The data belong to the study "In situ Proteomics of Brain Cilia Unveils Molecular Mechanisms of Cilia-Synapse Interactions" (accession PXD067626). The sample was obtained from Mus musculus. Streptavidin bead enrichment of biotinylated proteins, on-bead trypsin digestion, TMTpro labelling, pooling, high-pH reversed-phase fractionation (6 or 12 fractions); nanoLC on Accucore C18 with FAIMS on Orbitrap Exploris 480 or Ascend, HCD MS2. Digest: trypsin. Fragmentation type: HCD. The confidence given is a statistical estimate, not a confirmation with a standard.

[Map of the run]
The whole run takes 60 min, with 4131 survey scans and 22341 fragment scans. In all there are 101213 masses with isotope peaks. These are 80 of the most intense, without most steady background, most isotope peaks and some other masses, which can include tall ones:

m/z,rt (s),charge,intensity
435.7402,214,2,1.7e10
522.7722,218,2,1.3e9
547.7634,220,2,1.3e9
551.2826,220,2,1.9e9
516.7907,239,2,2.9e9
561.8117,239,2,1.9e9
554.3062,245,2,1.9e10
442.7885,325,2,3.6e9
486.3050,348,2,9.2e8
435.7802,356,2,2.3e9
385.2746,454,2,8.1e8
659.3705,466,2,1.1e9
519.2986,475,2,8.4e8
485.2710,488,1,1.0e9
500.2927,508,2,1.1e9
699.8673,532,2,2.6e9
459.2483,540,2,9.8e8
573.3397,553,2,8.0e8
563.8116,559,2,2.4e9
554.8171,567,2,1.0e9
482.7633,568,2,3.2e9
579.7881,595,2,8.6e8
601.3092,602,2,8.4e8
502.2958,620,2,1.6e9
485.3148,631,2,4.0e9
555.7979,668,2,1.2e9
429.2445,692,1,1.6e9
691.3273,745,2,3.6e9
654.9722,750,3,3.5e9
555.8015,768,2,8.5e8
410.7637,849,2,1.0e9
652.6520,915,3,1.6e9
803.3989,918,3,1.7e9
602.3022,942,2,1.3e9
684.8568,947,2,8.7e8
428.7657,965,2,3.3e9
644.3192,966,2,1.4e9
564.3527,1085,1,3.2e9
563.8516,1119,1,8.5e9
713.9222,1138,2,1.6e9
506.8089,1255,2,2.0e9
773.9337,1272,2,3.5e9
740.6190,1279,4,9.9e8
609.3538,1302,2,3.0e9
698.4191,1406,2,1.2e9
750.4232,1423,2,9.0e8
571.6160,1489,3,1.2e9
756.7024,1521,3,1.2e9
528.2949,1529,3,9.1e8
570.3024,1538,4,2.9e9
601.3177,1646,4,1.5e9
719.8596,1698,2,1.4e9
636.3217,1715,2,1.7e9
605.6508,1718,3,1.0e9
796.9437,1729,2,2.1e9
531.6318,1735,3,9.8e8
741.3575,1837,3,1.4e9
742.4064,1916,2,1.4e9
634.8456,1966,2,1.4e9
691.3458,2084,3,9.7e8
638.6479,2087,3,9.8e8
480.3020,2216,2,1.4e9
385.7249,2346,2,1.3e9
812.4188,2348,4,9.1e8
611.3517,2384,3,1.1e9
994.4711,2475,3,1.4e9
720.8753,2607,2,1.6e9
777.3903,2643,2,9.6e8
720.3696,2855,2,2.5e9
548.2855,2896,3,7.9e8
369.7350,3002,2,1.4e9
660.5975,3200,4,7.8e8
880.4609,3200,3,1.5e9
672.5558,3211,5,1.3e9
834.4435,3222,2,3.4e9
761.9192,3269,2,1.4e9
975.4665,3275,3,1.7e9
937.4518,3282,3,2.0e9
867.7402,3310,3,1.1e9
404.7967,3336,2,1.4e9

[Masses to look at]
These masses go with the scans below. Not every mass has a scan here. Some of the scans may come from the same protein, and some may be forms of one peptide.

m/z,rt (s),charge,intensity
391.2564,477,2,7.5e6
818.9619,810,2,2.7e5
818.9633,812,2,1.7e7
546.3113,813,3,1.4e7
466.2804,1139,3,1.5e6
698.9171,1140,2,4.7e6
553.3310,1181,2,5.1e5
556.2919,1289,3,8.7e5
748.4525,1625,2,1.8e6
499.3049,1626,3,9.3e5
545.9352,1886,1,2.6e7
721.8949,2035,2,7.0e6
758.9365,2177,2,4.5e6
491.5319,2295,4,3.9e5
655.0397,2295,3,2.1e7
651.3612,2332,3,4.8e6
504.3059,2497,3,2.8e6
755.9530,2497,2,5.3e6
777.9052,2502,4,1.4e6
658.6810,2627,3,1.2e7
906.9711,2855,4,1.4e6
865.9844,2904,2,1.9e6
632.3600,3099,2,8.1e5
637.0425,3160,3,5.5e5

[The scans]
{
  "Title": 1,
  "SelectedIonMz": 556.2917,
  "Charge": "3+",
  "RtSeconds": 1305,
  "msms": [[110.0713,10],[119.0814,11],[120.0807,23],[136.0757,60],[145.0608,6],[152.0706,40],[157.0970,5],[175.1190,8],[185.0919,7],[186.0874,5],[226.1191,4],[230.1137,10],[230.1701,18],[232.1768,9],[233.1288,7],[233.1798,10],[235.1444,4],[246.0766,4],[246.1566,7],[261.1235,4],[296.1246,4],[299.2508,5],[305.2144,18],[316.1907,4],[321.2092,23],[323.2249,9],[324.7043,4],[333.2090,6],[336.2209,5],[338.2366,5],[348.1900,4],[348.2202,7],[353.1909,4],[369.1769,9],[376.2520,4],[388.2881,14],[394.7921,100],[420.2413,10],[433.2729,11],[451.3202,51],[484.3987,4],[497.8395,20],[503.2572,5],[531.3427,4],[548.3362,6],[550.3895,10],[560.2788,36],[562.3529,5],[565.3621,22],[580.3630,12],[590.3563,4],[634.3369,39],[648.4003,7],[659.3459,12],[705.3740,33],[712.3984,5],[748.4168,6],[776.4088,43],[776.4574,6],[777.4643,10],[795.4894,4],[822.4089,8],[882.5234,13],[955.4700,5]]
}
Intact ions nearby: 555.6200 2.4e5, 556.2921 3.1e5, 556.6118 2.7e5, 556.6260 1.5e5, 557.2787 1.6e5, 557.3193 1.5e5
Peptide call: [+304.2071]-DVDSAYM[+15.9949]NK[+304.2071] (favoured) / [+304.2071]-DVDASYM[+15.9949]NK[+304.2071] (outside chance)
Protein: Keratin, type II cytoskeletal 75 (Krt75, Q8BGZ7) (or a close relative), a common contaminant, if the peptide is right
Interpreted peaks, assuming the first: 136.0757 = immonium Y | 305.2144 = whole tag | 348.1900 = y3-NH3++ | 420.2413 = b1 | 451.3202 = y1 | 548.3362 = y2-NH3 | 565.3621 = y2 | 634.3369 = b3 | 648.4003 = y3-CH4SO | 712.3984 = y3 | 955.4700 = b6

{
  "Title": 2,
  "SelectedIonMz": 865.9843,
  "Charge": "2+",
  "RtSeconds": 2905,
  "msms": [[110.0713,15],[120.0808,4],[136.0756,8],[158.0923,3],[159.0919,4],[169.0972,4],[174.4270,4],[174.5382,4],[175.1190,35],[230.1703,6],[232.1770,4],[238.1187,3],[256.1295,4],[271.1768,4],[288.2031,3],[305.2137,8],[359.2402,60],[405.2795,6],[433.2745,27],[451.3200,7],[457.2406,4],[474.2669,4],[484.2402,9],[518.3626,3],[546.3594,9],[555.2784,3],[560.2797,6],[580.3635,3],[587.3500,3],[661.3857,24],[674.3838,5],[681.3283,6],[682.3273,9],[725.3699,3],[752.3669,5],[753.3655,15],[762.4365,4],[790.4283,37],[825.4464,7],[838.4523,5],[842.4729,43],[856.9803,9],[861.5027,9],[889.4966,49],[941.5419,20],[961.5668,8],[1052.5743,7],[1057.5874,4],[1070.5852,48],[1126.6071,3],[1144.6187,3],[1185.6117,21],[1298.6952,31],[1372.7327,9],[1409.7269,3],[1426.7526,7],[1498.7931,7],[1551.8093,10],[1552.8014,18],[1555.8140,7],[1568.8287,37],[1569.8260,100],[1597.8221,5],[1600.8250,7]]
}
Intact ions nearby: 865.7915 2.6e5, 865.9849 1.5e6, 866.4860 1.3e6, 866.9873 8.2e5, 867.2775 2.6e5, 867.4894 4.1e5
Peptide call: [+304.2071]-QLDEVPASIDALR (secure)
Protein: 2-Hydroxyacid oxidase 2 (Hao2, Q9NYQ2)
Interpreted peaks: 158.0923 = y1-NH3 | 169.0972 = internal PA | 175.1190 = y1 | 238.1187 = internal PAS-H2O | 256.1295 = internal PAS | 271.1768 = y2-NH3 | 288.2031 = y2 | 305.2137 = whole tag | 359.2402 = y3 | 405.2795 = a1 | 433.2745 = b1 | 457.2406 = y4-NH3 | 474.2669 = y4 | 484.2402 = internal PASID | 518.3626 = a2 | 546.3594 = b2 | 555.2784 = internal PASIDA | 587.3500 = y5 | 661.3857 = b3 | 674.3838 = y6 | 762.4365 = a4 | 790.4283 = b4 | 825.4464 = y8-NH3 | 842.4729 = y8 | 856.9803 = parent-H2O++ | 861.5027 = a5 | 889.4966 = b5 | 941.5419 = y9 | 1052.5743 = y10-H2O | 1057.5874 = b7 | 1070.5852 = y10 | 1126.6071 = b8-H2O | 1144.6187 = b8 | 1185.6117 = y11 | 1298.6952 = y12 | 1372.7327 = b10 | 1426.7526 = b11-NH3

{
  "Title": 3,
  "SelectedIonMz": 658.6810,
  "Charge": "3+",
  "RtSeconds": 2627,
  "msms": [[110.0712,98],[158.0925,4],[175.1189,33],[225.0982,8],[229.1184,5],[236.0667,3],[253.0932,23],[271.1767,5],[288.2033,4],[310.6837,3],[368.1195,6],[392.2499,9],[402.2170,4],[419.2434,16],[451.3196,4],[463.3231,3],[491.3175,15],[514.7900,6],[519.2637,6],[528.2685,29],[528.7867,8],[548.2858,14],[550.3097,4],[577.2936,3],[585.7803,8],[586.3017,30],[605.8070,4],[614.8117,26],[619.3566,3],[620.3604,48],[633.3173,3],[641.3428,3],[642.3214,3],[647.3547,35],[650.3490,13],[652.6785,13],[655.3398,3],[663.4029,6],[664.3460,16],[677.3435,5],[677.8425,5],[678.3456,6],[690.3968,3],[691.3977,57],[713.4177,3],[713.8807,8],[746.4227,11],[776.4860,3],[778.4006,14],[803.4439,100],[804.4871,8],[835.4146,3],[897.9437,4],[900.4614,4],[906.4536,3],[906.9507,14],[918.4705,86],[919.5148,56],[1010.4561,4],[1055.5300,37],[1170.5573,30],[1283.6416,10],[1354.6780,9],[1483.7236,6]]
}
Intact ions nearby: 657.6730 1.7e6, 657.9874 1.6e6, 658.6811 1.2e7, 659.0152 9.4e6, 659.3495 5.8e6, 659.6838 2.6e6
Peptide call: [+304.2071]-SVEALDHDGVVEMIR (secure)
Protein: Na(+)/H(+) exchange regulatory cofactor NHE-RF3 (Pdzk1, Q9JIL4)
Interpreted peaks: 110.0712 = immonium H | 158.0925 = y1-NH3 | 175.1189 = y1 | 225.0982 = internal DH-CO | 229.1184 = internal VE | 253.0932 = internal DH | 271.1767 = y2-NH3 | 288.2033 = y2 | 368.1195 = internal DHD | 392.2499 = b1 | 402.2170 = y3-NH3 | 419.2434 = y3 | 463.3231 = a2 | 491.3175 = b2 | 519.2637 = y9-H2O++ | 528.2685 = y9++ | 528.7867 = b7++ | 548.2858 = y4 | 577.2936 = b8-H2O++ | 585.7803 = y10++ | 586.3017 = b8++ | 605.8070 = b9-H2O++ | 614.8117 = b9++ | 620.3604 = b3 | 633.3173 = y11-H2O++ | 642.3214 = y11++ | 647.3547 = y5 | 652.6785 = parent-H2O+++ | 655.3398 = b10-H2O++ | 663.4029 = a4 | 664.3460 = b10++ | 677.8425 = y12++ | 678.3456 = y12++ isotope | 691.3977 = b4 | 713.8807 = b11++ | 746.4227 = y6 | 778.4006 = b12++ | 803.4439 = y7 | 900.4614 = b14++ | 918.4705 = y8 | 1055.5300 = y9 | 1170.5573 = y10 | 1283.6416 = y11 | 1354.6780 = y12 | 1483.7236 = y13

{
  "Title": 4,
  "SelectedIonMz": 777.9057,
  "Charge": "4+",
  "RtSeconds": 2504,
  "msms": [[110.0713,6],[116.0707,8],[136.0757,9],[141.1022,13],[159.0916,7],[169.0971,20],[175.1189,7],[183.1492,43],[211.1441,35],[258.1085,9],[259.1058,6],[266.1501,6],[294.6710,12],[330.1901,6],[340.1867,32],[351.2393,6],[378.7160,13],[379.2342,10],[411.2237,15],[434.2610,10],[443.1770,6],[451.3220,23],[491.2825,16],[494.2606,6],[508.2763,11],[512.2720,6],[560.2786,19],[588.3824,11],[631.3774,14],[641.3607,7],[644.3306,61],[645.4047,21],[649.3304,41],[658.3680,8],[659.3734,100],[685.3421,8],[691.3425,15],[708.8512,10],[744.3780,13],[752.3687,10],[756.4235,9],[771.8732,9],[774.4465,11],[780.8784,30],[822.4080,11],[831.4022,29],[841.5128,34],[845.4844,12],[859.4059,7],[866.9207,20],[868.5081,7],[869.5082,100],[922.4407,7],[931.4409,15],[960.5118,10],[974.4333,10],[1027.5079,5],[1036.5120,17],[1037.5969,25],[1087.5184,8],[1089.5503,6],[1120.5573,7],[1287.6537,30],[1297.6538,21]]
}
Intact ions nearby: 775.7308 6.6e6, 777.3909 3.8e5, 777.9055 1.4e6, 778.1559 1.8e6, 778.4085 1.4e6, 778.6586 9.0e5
Peptide call: [+304.2071]-EGPAPIPAPLEATGSEPTEDAEGHK[+304.2071] (secure)
Protein: Na(+)/H(+) exchange regulatory cofactor NHE-RF3 (Pdzk1, Q9JIL4)
Interpreted peaks: 110.0713 = immonium H | 141.1022 = internal PA-CO | 169.0971 = internal PA | 183.1492 = internal PI-CO | 211.1441 = internal PI | 258.1085 = internal AEG | 266.1501 = internal PAP | 340.1867 = internal PLE | 379.2342 = internal PAPI | 411.2237 = internal APLE | 434.2610 = b1 | 443.1770 = internal PTED | 451.3220 = y1 | 491.2825 = b2 | 508.2763 = internal PAPLE | 512.2720 = internal PLEAT | 588.3824 = y2 | 631.3774 = a4 | 641.3607 = b4-H2O | 644.3306 = y9++ | 645.4047 = y3 | 659.3734 = b4 | 691.3425 = y17+++ | 708.8512 = y10++ | 752.3687 = y11++ | 756.4235 = b5 | 771.8732 = y12-H2O++ | 774.4465 = y4 | 780.8784 = y12++ | 831.4022 = y13++ | 841.5128 = a6 | 845.4844 = y5 | 866.9207 = y14++ | 869.5082 = b6 | 922.4407 = y15-H2O++ | 931.4409 = y15++ | 960.5118 = y6 | 1027.5079 = y17-H2O++ | 1036.5120 = y17++ | 1037.5969 = b8 | 1089.5503 = y7 | 1120.5573 = y19++ | 1287.6537 = y9

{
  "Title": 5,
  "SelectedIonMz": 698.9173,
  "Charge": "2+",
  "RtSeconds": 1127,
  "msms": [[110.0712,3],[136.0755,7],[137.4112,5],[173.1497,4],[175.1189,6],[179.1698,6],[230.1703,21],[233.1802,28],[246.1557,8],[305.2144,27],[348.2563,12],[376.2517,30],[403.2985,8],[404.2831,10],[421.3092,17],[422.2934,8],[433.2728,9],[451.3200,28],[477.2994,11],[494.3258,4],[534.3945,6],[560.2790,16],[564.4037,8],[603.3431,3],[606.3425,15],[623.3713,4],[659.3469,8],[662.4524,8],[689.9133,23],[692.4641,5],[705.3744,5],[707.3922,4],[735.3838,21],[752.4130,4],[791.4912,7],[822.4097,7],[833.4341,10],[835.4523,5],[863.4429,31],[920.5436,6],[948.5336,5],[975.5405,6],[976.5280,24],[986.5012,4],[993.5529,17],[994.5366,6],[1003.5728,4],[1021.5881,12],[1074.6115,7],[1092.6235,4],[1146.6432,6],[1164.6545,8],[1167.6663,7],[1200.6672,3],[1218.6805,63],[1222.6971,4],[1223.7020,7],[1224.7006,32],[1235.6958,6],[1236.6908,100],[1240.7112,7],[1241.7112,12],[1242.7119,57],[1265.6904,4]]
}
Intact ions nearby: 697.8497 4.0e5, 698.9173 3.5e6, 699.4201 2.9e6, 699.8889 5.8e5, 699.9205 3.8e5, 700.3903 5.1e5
Peptide call: [+304.2071]-AAEEQIK[+304.2071] (probable)
Protein: Importin-9 (Ipo9, Q91YE6)
Interpreted peaks: 305.2144 = whole tag | 348.2563 = a1 | 376.2517 = b1 | 451.3200 = y1 | 564.4037 = y2 | 689.9133 = parent-H2O++ | 692.4641 = y3 | 705.3744 = b4 | 833.4341 = b5 | 1003.5728 = y6-H2O | 1021.5881 = y6

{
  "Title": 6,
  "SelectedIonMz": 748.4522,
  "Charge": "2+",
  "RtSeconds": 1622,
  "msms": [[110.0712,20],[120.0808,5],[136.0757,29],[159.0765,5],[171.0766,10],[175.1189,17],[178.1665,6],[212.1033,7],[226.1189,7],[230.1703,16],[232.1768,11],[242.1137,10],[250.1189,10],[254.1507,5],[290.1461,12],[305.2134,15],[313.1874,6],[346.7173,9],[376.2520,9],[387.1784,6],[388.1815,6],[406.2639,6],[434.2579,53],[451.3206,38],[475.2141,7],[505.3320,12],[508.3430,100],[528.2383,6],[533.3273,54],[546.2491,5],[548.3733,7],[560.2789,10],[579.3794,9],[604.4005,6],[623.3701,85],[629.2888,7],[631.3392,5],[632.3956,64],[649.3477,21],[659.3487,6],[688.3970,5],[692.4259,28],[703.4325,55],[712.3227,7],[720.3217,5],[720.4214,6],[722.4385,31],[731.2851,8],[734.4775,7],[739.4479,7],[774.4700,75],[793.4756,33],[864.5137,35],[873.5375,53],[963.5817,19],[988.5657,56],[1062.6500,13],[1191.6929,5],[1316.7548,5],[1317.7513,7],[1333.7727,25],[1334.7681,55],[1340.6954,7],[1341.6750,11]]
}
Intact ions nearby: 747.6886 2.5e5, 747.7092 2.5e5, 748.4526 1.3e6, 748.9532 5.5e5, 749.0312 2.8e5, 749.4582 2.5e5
Peptide call: [+304.2071]-EVVAAVN[+0.9840]GK[+304.2071] (secure)
Protein: 2-Hydroxyacid oxidase 2 (Hao2, Q9NYQ2)
Interpreted peaks: 305.2134 = whole tag | 406.2639 = a1 | 434.2579 = b1 | 451.3206 = y1 | 505.3320 = a2 | 508.3430 = y2 | 533.3273 = b2 | 604.4005 = a3 | 623.3701 = y3 | 632.3956 = b3 | 703.4325 = b4 | 722.4385 = y4 | 739.4479 = parent-H2O++ | 774.4700 = b5 | 793.4756 = y5 | 864.5137 = y6 | 873.5375 = b6 | 963.5817 = y7 | 988.5657 = b7 | 1062.6500 = y8

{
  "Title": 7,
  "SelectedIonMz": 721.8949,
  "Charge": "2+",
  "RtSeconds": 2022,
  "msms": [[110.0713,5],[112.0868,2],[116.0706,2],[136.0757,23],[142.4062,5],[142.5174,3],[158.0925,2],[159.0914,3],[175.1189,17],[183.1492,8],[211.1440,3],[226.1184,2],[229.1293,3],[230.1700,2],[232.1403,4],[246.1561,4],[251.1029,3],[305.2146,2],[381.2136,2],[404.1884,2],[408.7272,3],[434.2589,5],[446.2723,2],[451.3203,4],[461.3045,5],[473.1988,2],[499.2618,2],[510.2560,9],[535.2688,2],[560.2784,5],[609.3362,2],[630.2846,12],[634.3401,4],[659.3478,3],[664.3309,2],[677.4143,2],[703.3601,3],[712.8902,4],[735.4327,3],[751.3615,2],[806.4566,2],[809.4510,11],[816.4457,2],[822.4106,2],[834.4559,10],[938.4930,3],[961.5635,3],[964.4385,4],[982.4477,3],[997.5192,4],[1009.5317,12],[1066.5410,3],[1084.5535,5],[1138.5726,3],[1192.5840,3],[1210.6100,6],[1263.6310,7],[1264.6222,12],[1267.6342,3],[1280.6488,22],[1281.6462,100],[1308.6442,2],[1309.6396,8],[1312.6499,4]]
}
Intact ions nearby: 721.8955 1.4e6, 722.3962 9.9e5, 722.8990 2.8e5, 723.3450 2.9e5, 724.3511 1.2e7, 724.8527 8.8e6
Peptide call: [+304.2071]-EAESIYSLAR (secure)
Protein: Na(+)/H(+) exchange regulatory cofactor NHE-RF3 (Pdzk1, Q9JIL4)
Interpreted peaks: 112.0868 = immonium R-NH3 | 136.0757 = immonium Y | 158.0925 = y1-NH3 | 175.1189 = y1 | 229.1293 = y2-NH3 | 246.1561 = y2 | 305.2146 = whole tag | 434.2589 = b1 | 446.2723 = y4 | 609.3362 = y5 | 634.3401 = b3 | 703.3601 = b4-H2O | 712.8902 = parent-H2O++ | 806.4566 = a5 | 809.4510 = y7 | 816.4457 = b5-H2O | 834.4559 = b5 | 938.4930 = y8 | 997.5192 = b6 | 1009.5317 = y9 | 1066.5410 = b7-H2O | 1084.5535 = b7

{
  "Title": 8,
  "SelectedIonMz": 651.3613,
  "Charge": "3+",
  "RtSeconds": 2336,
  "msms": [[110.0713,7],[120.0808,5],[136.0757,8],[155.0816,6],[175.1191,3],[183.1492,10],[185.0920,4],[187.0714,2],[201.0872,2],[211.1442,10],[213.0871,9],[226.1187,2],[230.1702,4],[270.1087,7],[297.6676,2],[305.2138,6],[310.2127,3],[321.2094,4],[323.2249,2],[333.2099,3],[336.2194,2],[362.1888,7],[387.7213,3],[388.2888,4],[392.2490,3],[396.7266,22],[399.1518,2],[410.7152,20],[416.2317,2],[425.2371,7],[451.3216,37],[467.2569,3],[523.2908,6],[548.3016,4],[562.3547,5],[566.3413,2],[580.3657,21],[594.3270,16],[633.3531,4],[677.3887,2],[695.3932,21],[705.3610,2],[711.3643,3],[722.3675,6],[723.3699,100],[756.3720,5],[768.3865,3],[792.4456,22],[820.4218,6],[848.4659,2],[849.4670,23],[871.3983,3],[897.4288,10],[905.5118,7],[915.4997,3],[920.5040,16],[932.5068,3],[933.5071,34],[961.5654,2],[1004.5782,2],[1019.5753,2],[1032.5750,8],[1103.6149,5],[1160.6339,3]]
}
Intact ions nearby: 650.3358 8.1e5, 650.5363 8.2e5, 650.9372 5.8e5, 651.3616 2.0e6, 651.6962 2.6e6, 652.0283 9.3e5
Peptide call: [+304.2071]-SMAEPLVAGPDEK[+304.2071] (secure)
Protein: Na(+)/H(+) exchange regulatory cofactor NHE-RF3 (Pdzk1, Q9JIL4)
Interpreted peaks: 155.0816 = internal GP | 183.1492 = internal PL-CO | 185.0920 = internal PD-CO | 201.0872 = internal AE | 211.1442 = internal PL | 213.0871 = internal PD | 226.1187 = internal AGP | 270.1087 = internal GPD | 305.2138 = whole tag | 310.2127 = internal PLV | 387.7213 = y4-H2O++ | 392.2490 = b1 | 396.7266 = y4++ | 399.1518 = internal GPDE | 416.2317 = y5-H2O++ | 425.2371 = y5++ | 451.3216 = y1 | 523.2908 = b2 | 562.3547 = y2-H2O | 580.3657 = y2 | 594.3270 = b3 | 677.3887 = y3-H2O | 695.3932 = y3 | 705.3610 = b4-H2O | 723.3699 = b4 | 792.4456 = y4 | 820.4218 = b5 | 849.4670 = y5 | 905.5118 = a6 | 915.4997 = b6-H2O | 920.5040 = y6 | 933.5071 = b6 | 1004.5782 = a7 | 1019.5753 = y7 | 1032.5750 = b7 | 1103.6149 = b8 | 1160.6339 = b9

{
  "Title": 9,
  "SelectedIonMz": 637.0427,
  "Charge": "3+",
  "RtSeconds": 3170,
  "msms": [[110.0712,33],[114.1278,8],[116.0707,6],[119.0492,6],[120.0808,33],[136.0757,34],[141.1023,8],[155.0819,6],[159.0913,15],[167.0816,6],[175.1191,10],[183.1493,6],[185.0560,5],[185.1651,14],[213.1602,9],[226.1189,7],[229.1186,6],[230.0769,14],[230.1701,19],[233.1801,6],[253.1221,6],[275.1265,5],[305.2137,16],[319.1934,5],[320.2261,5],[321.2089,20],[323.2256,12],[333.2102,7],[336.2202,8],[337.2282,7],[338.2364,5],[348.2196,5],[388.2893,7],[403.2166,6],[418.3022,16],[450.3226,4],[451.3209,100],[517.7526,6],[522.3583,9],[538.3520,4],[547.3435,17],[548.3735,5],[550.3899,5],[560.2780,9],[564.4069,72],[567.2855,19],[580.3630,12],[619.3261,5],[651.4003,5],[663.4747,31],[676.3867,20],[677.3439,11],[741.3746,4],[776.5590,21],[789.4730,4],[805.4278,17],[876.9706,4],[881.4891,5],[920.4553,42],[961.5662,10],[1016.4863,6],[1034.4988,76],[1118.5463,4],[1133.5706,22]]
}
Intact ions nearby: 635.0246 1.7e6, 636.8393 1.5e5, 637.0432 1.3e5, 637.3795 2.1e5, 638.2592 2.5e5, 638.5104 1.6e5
Peptide call: [+304.2071]-LEEEDNVLVLK[+304.2071] (secure)
Protein: Protein disulfide-isomerase (P4hb, P09103)
Interpreted peaks: 185.1651 = internal VL-CO | 213.1602 = internal VL | 230.0769 = internal DN | 305.2137 = whole tag | 418.3022 = b1 | 451.3209 = y1 | 547.3435 = b2 | 564.4069 = y2 | 663.4747 = y3 | 676.3867 = b3 | 776.5590 = y4 | 805.4278 = b4 | 920.4553 = b5 | 1016.4863 = b6-H2O | 1034.4988 = b6 | 1133.5706 = b7

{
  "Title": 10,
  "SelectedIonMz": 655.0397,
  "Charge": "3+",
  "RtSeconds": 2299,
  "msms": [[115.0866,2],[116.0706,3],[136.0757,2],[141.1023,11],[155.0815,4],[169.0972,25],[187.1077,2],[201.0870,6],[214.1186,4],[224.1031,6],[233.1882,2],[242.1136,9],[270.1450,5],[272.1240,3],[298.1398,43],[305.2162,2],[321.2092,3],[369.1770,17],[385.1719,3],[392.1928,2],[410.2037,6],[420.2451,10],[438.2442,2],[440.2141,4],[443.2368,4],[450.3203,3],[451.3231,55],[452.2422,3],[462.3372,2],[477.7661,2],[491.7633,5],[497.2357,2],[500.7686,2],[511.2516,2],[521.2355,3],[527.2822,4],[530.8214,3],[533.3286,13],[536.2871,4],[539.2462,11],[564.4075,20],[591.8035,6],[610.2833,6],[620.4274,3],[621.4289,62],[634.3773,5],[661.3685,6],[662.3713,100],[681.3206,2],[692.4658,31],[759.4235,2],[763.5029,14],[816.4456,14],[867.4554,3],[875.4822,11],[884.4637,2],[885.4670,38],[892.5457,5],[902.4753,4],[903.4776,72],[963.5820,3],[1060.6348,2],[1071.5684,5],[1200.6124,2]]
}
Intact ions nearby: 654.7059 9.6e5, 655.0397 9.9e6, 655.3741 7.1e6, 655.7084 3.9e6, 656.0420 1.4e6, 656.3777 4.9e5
Peptide call: [+304.2071]-DIEPGSPAEAAGLK[+304.2071] (secure)
Protein: Na(+)/H(+) exchange regulatory cofactor NHE-RF3 (Pdzk1, Q9JIL4)
Interpreted peaks: 141.1023 = internal PA-CO | 155.0815 = internal PG | 169.0972 = internal PA | 201.0870 = internal AE | 224.1031 = internal PGS-H2O | 242.1136 = internal PGS | 272.1240 = internal AEA | 298.1398 = internal PAE | 305.2162 = whole tag | 369.1770 = internal PAEA | 385.1719 = internal SPAE | 410.2037 = internal PGSPA | 420.2451 = b1 | 440.2141 = internal PAEAA | 451.3231 = y1 | 497.2357 = internal PAEAAG | 530.8214 = y8++ | 533.3286 = b2 | 539.2462 = internal PGSPAE | 564.4075 = y2 | 621.4289 = y3 | 634.3773 = a3 | 662.3713 = b3 | 692.4658 = y4 | 759.4235 = b4 | 763.5029 = y5 | 816.4456 = b5 | 875.4822 = a6 | 885.4670 = b6-H2O | 892.5457 = y6 | 903.4776 = b6 | 963.5820 = y7 | 1060.6348 = y8 | 1071.5684 = b8 | 1200.6124 = b9

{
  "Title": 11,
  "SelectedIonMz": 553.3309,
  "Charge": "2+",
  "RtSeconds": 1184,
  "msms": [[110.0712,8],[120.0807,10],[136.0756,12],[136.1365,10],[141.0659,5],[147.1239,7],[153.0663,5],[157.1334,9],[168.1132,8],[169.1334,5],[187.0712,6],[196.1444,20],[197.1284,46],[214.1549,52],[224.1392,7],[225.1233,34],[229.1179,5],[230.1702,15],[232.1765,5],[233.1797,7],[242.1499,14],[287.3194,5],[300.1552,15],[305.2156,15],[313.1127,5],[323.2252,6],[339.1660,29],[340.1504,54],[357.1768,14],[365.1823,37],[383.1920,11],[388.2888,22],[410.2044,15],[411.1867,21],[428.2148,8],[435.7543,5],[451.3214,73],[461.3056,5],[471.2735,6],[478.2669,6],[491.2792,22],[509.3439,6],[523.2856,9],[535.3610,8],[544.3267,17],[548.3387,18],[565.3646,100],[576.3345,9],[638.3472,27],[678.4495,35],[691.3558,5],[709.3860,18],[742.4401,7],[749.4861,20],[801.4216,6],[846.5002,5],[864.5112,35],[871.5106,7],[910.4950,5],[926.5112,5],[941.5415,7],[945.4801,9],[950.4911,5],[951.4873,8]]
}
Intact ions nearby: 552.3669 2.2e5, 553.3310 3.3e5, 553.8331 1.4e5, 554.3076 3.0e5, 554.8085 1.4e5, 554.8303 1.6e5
Peptide call: QLDALNK[+304.2071] (secure)
Protein: Aldo-keto reductase family 1 member A1 (Akr1a1, Q9JII6) (or a close relative)
Interpreted peaks: 187.0712 = internal DA | 214.1549 = a2 | 224.1392 = b2-H2O | 225.1233 = b2-NH3 | 229.1179 = internal LD | 242.1499 = b2 | 300.1552 = internal LDA | 305.2156 = whole tag | 339.1660 = b3-H2O | 340.1504 = b3-NH3 | 357.1768 = b3 | 410.2044 = b4-H2O | 411.1867 = b4-NH3 | 428.2148 = b4 | 451.3214 = y1 | 523.2856 = b5-H2O | 544.3267 = parent-H2O++ | 548.3387 = y2-NH3 | 565.3646 = y2 | 678.4495 = y3 | 749.4861 = y4 | 846.5002 = y5-H2O | 864.5112 = y5

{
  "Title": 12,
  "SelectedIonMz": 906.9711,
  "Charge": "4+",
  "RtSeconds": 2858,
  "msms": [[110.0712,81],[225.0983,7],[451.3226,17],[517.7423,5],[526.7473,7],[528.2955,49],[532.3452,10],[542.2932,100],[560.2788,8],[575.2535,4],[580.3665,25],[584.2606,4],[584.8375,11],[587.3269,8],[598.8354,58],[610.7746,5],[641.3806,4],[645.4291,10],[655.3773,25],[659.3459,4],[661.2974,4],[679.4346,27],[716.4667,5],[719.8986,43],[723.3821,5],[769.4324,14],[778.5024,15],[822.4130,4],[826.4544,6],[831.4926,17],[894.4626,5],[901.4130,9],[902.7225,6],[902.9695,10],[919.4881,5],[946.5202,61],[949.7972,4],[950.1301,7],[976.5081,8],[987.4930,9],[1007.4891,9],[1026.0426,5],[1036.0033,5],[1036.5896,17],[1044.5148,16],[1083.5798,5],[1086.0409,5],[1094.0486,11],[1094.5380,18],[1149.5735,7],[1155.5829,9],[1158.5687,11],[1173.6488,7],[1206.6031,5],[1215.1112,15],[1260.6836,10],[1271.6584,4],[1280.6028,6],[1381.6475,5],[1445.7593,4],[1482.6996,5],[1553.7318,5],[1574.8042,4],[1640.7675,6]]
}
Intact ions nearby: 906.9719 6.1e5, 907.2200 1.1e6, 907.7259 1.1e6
Peptide call: [+304.2071]-AGVLADDHLIEVNGENVENASHEEVVEK[+304.2071] (secure)
Protein: Na(+)/H(+) exchange regulatory cofactor NHE-RF3 (Pdzk1, Q9JIL4)
Interpreted peaks: 110.0712 = immonium H | 225.0983 = internal SH | 451.3226 = y1 | 532.3452 = b3 | 542.2932 = b8++ | 580.3665 = y2 | 587.3269 = y7++ | 598.8354 = b9++ | 645.4291 = b4 | 655.3773 = b10++ | 679.4346 = y3 | 716.4667 = b5 | 719.8986 = b11++ | 723.3821 = y10++ | 769.4324 = b12++ | 778.5024 = y4 | 826.4544 = b13++ | 831.4926 = b6 | 894.4626 = y13++ | 902.7225 = parent-NH3++++ | 902.9695 = parent-NH3++++ isotope | 919.4881 = b15++ | 946.5202 = b7 | 949.7972 = b24+++ | 950.1301 = b24+++ isotope | 976.5081 = b16++ | 987.4930 = y15++ | 1026.0426 = b17++ | 1036.0033 = y16-NH3++ | 1036.5896 = y6 | 1044.5148 = y16++ | 1083.5798 = b8 | 1094.0486 = y17++ | 1149.5735 = y18-H2O++ | 1158.5687 = y18++ | 1173.6488 = y7 | 1206.6031 = y19-NH3++ | 1215.1112 = y19++ | 1260.6836 = y8 | 1271.6584 = y20++ | 1445.7593 = y10 | 1574.8042 = y11

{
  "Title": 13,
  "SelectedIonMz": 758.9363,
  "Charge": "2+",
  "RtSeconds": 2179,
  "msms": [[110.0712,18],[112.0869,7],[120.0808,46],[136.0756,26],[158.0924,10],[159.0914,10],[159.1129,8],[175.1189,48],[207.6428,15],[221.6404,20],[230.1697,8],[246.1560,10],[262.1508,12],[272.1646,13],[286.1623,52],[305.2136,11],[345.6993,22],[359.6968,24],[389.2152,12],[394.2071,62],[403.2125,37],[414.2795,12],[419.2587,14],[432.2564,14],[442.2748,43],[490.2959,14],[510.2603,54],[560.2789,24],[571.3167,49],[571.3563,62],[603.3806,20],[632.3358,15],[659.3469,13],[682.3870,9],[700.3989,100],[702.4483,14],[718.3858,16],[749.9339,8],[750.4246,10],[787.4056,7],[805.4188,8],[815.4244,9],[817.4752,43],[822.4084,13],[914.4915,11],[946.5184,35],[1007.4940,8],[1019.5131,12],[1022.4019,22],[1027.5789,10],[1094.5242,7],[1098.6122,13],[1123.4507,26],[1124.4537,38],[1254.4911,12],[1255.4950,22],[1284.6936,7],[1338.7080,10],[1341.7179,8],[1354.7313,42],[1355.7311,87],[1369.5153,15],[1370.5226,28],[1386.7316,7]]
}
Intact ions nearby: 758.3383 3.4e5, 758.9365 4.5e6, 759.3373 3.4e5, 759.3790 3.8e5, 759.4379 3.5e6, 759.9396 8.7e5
Peptide call: [+304.2071]-NALVDEPVSIR (secure)
Protein: Acyl-coenzyme A amino acid N-acyltransferase 1 (Acnat1, A2AKK5) (or a close relative)
Interpreted peaks: 112.0869 = immonium R-NH3 | 158.0924 = y1-NH3 | 175.1189 = y1 | 305.2136 = whole tag | 419.2587 = b1 | 490.2959 = b2 | 571.3563 = y5 | 603.3806 = b3 | 682.3870 = y6-H2O | 700.3989 = y6 | 702.4483 = b4 | 749.9339 = parent-H2O++ | 750.4246 = parent-NH3++ | 815.4244 = y7 | 817.4752 = b5 | 914.4915 = y8 | 946.5184 = b6 | 1027.5789 = y9 | 1098.6122 = y10

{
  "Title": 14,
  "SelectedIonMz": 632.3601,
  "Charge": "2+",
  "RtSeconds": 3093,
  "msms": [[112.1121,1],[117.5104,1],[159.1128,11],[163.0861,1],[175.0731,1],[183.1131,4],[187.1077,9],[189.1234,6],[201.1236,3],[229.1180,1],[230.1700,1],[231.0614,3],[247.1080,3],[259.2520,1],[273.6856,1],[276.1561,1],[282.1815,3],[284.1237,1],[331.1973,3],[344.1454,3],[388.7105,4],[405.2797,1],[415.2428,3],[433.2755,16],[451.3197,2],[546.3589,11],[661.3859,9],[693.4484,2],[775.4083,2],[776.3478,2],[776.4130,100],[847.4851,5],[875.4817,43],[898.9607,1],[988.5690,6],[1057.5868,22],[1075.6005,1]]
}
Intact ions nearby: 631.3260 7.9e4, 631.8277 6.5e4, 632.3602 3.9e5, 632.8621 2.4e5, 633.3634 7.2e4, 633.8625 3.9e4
Peptide call: [+304.2071]-QIDDVLSVA (secure)
Protein: Aldo-keto reductase family 1 member A1 (Akr1a1, Q9JII6)
Interpreted peaks: 159.1128 = internal SV-CO | 183.1131 = internal LS-H2O | 187.1077 = internal SV | 189.1234 = y2 | 201.1236 = internal LS | 229.1180 = internal ID | 231.0614 = internal DD | 276.1561 = y3 | 344.1454 = internal IDD | 405.2797 = a1 | 433.2755 = b1 | 546.3589 = b2 | 661.3859 = b3 | 776.4130 = b4 | 847.4851 = a5 | 875.4817 = b5 | 988.5690 = b6 | 1057.5868 = b7-H2O | 1075.6005 = b7

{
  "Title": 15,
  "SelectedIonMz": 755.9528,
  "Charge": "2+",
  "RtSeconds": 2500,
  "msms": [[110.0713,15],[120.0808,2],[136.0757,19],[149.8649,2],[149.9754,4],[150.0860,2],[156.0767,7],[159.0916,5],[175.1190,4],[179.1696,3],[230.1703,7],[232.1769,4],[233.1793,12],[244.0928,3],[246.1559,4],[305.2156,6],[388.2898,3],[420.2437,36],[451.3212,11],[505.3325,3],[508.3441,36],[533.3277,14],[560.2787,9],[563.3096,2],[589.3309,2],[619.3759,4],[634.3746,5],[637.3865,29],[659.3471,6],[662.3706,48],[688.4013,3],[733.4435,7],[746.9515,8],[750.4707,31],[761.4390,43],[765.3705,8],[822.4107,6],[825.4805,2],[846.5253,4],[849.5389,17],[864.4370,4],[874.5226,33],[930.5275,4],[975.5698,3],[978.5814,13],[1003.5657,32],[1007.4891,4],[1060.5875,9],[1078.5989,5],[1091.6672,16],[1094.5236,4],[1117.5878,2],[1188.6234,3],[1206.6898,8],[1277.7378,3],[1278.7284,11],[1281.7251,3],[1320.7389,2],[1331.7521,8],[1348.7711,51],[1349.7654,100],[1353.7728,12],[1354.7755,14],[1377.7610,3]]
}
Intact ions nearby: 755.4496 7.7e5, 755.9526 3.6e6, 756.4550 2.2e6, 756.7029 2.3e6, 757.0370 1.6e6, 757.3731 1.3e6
Peptide call: [+304.2071]-DIEVLEGK[+304.2071] (secure)
Protein: Ankyrin-3 (Ank3, G5E8K5)
Interpreted peaks: 305.2156 = whole tag | 420.2437 = b1 | 451.3212 = y1 | 505.3325 = a2 | 508.3441 = y2 | 533.3277 = b2 | 619.3759 = y3-H2O | 634.3746 = a3 | 637.3865 = y3 | 662.3706 = b3 | 733.4435 = y4-NH3 | 746.9515 = parent-H2O++ | 750.4707 = y4 | 761.4390 = b4 | 846.5253 = a5 | 849.5389 = y5 | 874.5226 = b5 | 975.5698 = a6 | 978.5814 = y6 | 1003.5657 = b6 | 1060.5875 = b7 | 1091.6672 = y7

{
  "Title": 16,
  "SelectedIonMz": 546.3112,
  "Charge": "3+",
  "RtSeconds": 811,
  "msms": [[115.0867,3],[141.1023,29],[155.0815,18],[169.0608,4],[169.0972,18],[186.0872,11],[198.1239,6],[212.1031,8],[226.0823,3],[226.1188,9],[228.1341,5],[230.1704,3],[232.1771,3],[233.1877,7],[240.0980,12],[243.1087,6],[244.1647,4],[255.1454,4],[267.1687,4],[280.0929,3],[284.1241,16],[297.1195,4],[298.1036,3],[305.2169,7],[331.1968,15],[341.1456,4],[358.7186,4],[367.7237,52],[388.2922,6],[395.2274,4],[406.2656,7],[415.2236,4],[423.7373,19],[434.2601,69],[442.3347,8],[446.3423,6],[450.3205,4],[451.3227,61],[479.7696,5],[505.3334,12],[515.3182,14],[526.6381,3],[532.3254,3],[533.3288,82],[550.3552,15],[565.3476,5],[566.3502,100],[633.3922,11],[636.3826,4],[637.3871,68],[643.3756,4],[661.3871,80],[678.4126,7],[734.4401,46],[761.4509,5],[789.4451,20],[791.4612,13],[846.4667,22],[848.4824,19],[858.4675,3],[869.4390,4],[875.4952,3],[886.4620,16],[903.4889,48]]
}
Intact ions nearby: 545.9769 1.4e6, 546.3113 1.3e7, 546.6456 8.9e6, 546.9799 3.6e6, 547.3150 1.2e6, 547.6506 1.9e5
Peptide call: [+304.2071]-EVQQGGPADK[+304.2071] (secure)
Protein: Na(+)/H(+) exchange regulatory cofactor NHE-RF3 (Pdzk1, Q9JIL4)
Interpreted peaks: 141.1023 = internal PA-CO | 155.0815 = internal GP | 169.0972 = internal PA | 186.0872 = internal QG | 212.1031 = internal GGP | 226.1188 = internal GPA | 228.1341 = internal VQ | 243.1087 = internal QGG | 284.1241 = internal PAD | 305.2169 = whole tag | 341.1456 = internal GPAD | 358.7186 = y4-H2O++ | 367.7237 = y4++ | 406.2656 = a1 | 434.2601 = b1 | 451.3227 = y1 | 479.7696 = y7-H2O++ | 505.3334 = a2 | 515.3182 = b2-H2O | 533.3288 = b2 | 566.3502 = y2 | 633.3922 = a3 | 637.3871 = y3 | 643.3756 = b3-H2O | 661.3871 = b3 | 734.4401 = y4 | 761.4509 = a4 | 789.4451 = b4 | 791.4612 = y5 | 846.4667 = b5 | 848.4824 = y6 | 875.4952 = a6 | 886.4620 = b6-NH3 | 903.4889 = b6

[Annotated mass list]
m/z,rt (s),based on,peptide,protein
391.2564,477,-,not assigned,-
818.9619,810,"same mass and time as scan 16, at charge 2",[+304.2071]-EVQQGGPADK[+304.2071],Pdzk1
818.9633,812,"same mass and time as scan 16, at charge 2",[+304.2071]-EVQQGGPADK[+304.2071],Pdzk1
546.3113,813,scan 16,[+304.2071]-EVQQGGPADK[+304.2071],Pdzk1
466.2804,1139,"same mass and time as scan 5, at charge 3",[+304.2071]-AAEEQIK[+304.2071],Ipo9
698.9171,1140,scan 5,[+304.2071]-AAEEQIK[+304.2071],Ipo9
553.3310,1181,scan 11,QLDALNK[+304.2071],Akr1a1 (or a close relative)
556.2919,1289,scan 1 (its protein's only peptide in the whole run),[+304.2071]-DVDSAYM[+15.9949]NK[+304.2071] (uncertain),"Krt75 (or a close relative), a contaminant, if the peptide is right (rests on one peptide)"
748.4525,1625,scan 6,[+304.2071]-EVVAAVN[+0.9840]GK[+304.2071],Hao2
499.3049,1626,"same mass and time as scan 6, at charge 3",[+304.2071]-EVVAAVN[+0.9840]GK[+304.2071],Hao2
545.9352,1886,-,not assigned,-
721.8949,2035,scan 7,[+304.2071]-EAESIYSLAR,Pdzk1
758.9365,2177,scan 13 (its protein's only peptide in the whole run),[+304.2071]-NALVDEPVSIR,Acnat1 (or a close relative) (rests on one peptide)
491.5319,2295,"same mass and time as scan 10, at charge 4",[+304.2071]-DIEPGSPAEAAGLK[+304.2071],Pdzk1
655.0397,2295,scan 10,[+304.2071]-DIEPGSPAEAAGLK[+304.2071],Pdzk1
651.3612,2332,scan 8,[+304.2071]-SMAEPLVAGPDEK[+304.2071],Pdzk1
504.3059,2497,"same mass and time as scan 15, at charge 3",[+304.2071]-DIEVLEGK[+304.2071],Ank3
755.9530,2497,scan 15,[+304.2071]-DIEVLEGK[+304.2071],Ank3
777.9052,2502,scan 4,[+304.2071]-EGPAPIPAPLEATGSEPTEDAEGHK[+304.2071],Pdzk1
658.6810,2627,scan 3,[+304.2071]-SVEALDHDGVVEMIR,Pdzk1
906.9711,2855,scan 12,[+304.2071]-AGVLADDHLIEVNGENVENASHEEVVEK[+304.2071],Pdzk1
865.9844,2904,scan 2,[+304.2071]-QLDEVPASIDALR,Hao2
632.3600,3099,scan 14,[+304.2071]-QIDDVLSVA,Akr1a1
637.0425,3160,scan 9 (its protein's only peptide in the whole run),[+304.2071]-LEEEDNVLVLK[+304.2071],P4hb (rests on one peptide)

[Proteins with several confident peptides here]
- Scans 2 and 6: 2 peptides of 2-Hydroxyacid oxidase 2 (Hao2, Q9NYQ2). These scans cover residues 252-273 of its 353 residues.
- Scans 3, 4, 7, 8, 10, 12 and 16: 7 peptides of Na(+)/H(+) exchange regulatory cofactor NHE-RF3 (Pdzk1, Q9JIL4). These scans cover residues 172-199, 270-283, 295-309, 323-332, 351-375, 405-414 and 473-485 of its 519 residues.
- Scans 11 and 14: 2 peptides of Aldo-keto reductase family 1 member A1 (Akr1a1, Q9JII6). These scans cover residues 168-176 and 288-294 of its 325 residues. 1 of the peptides could also come from a close relative.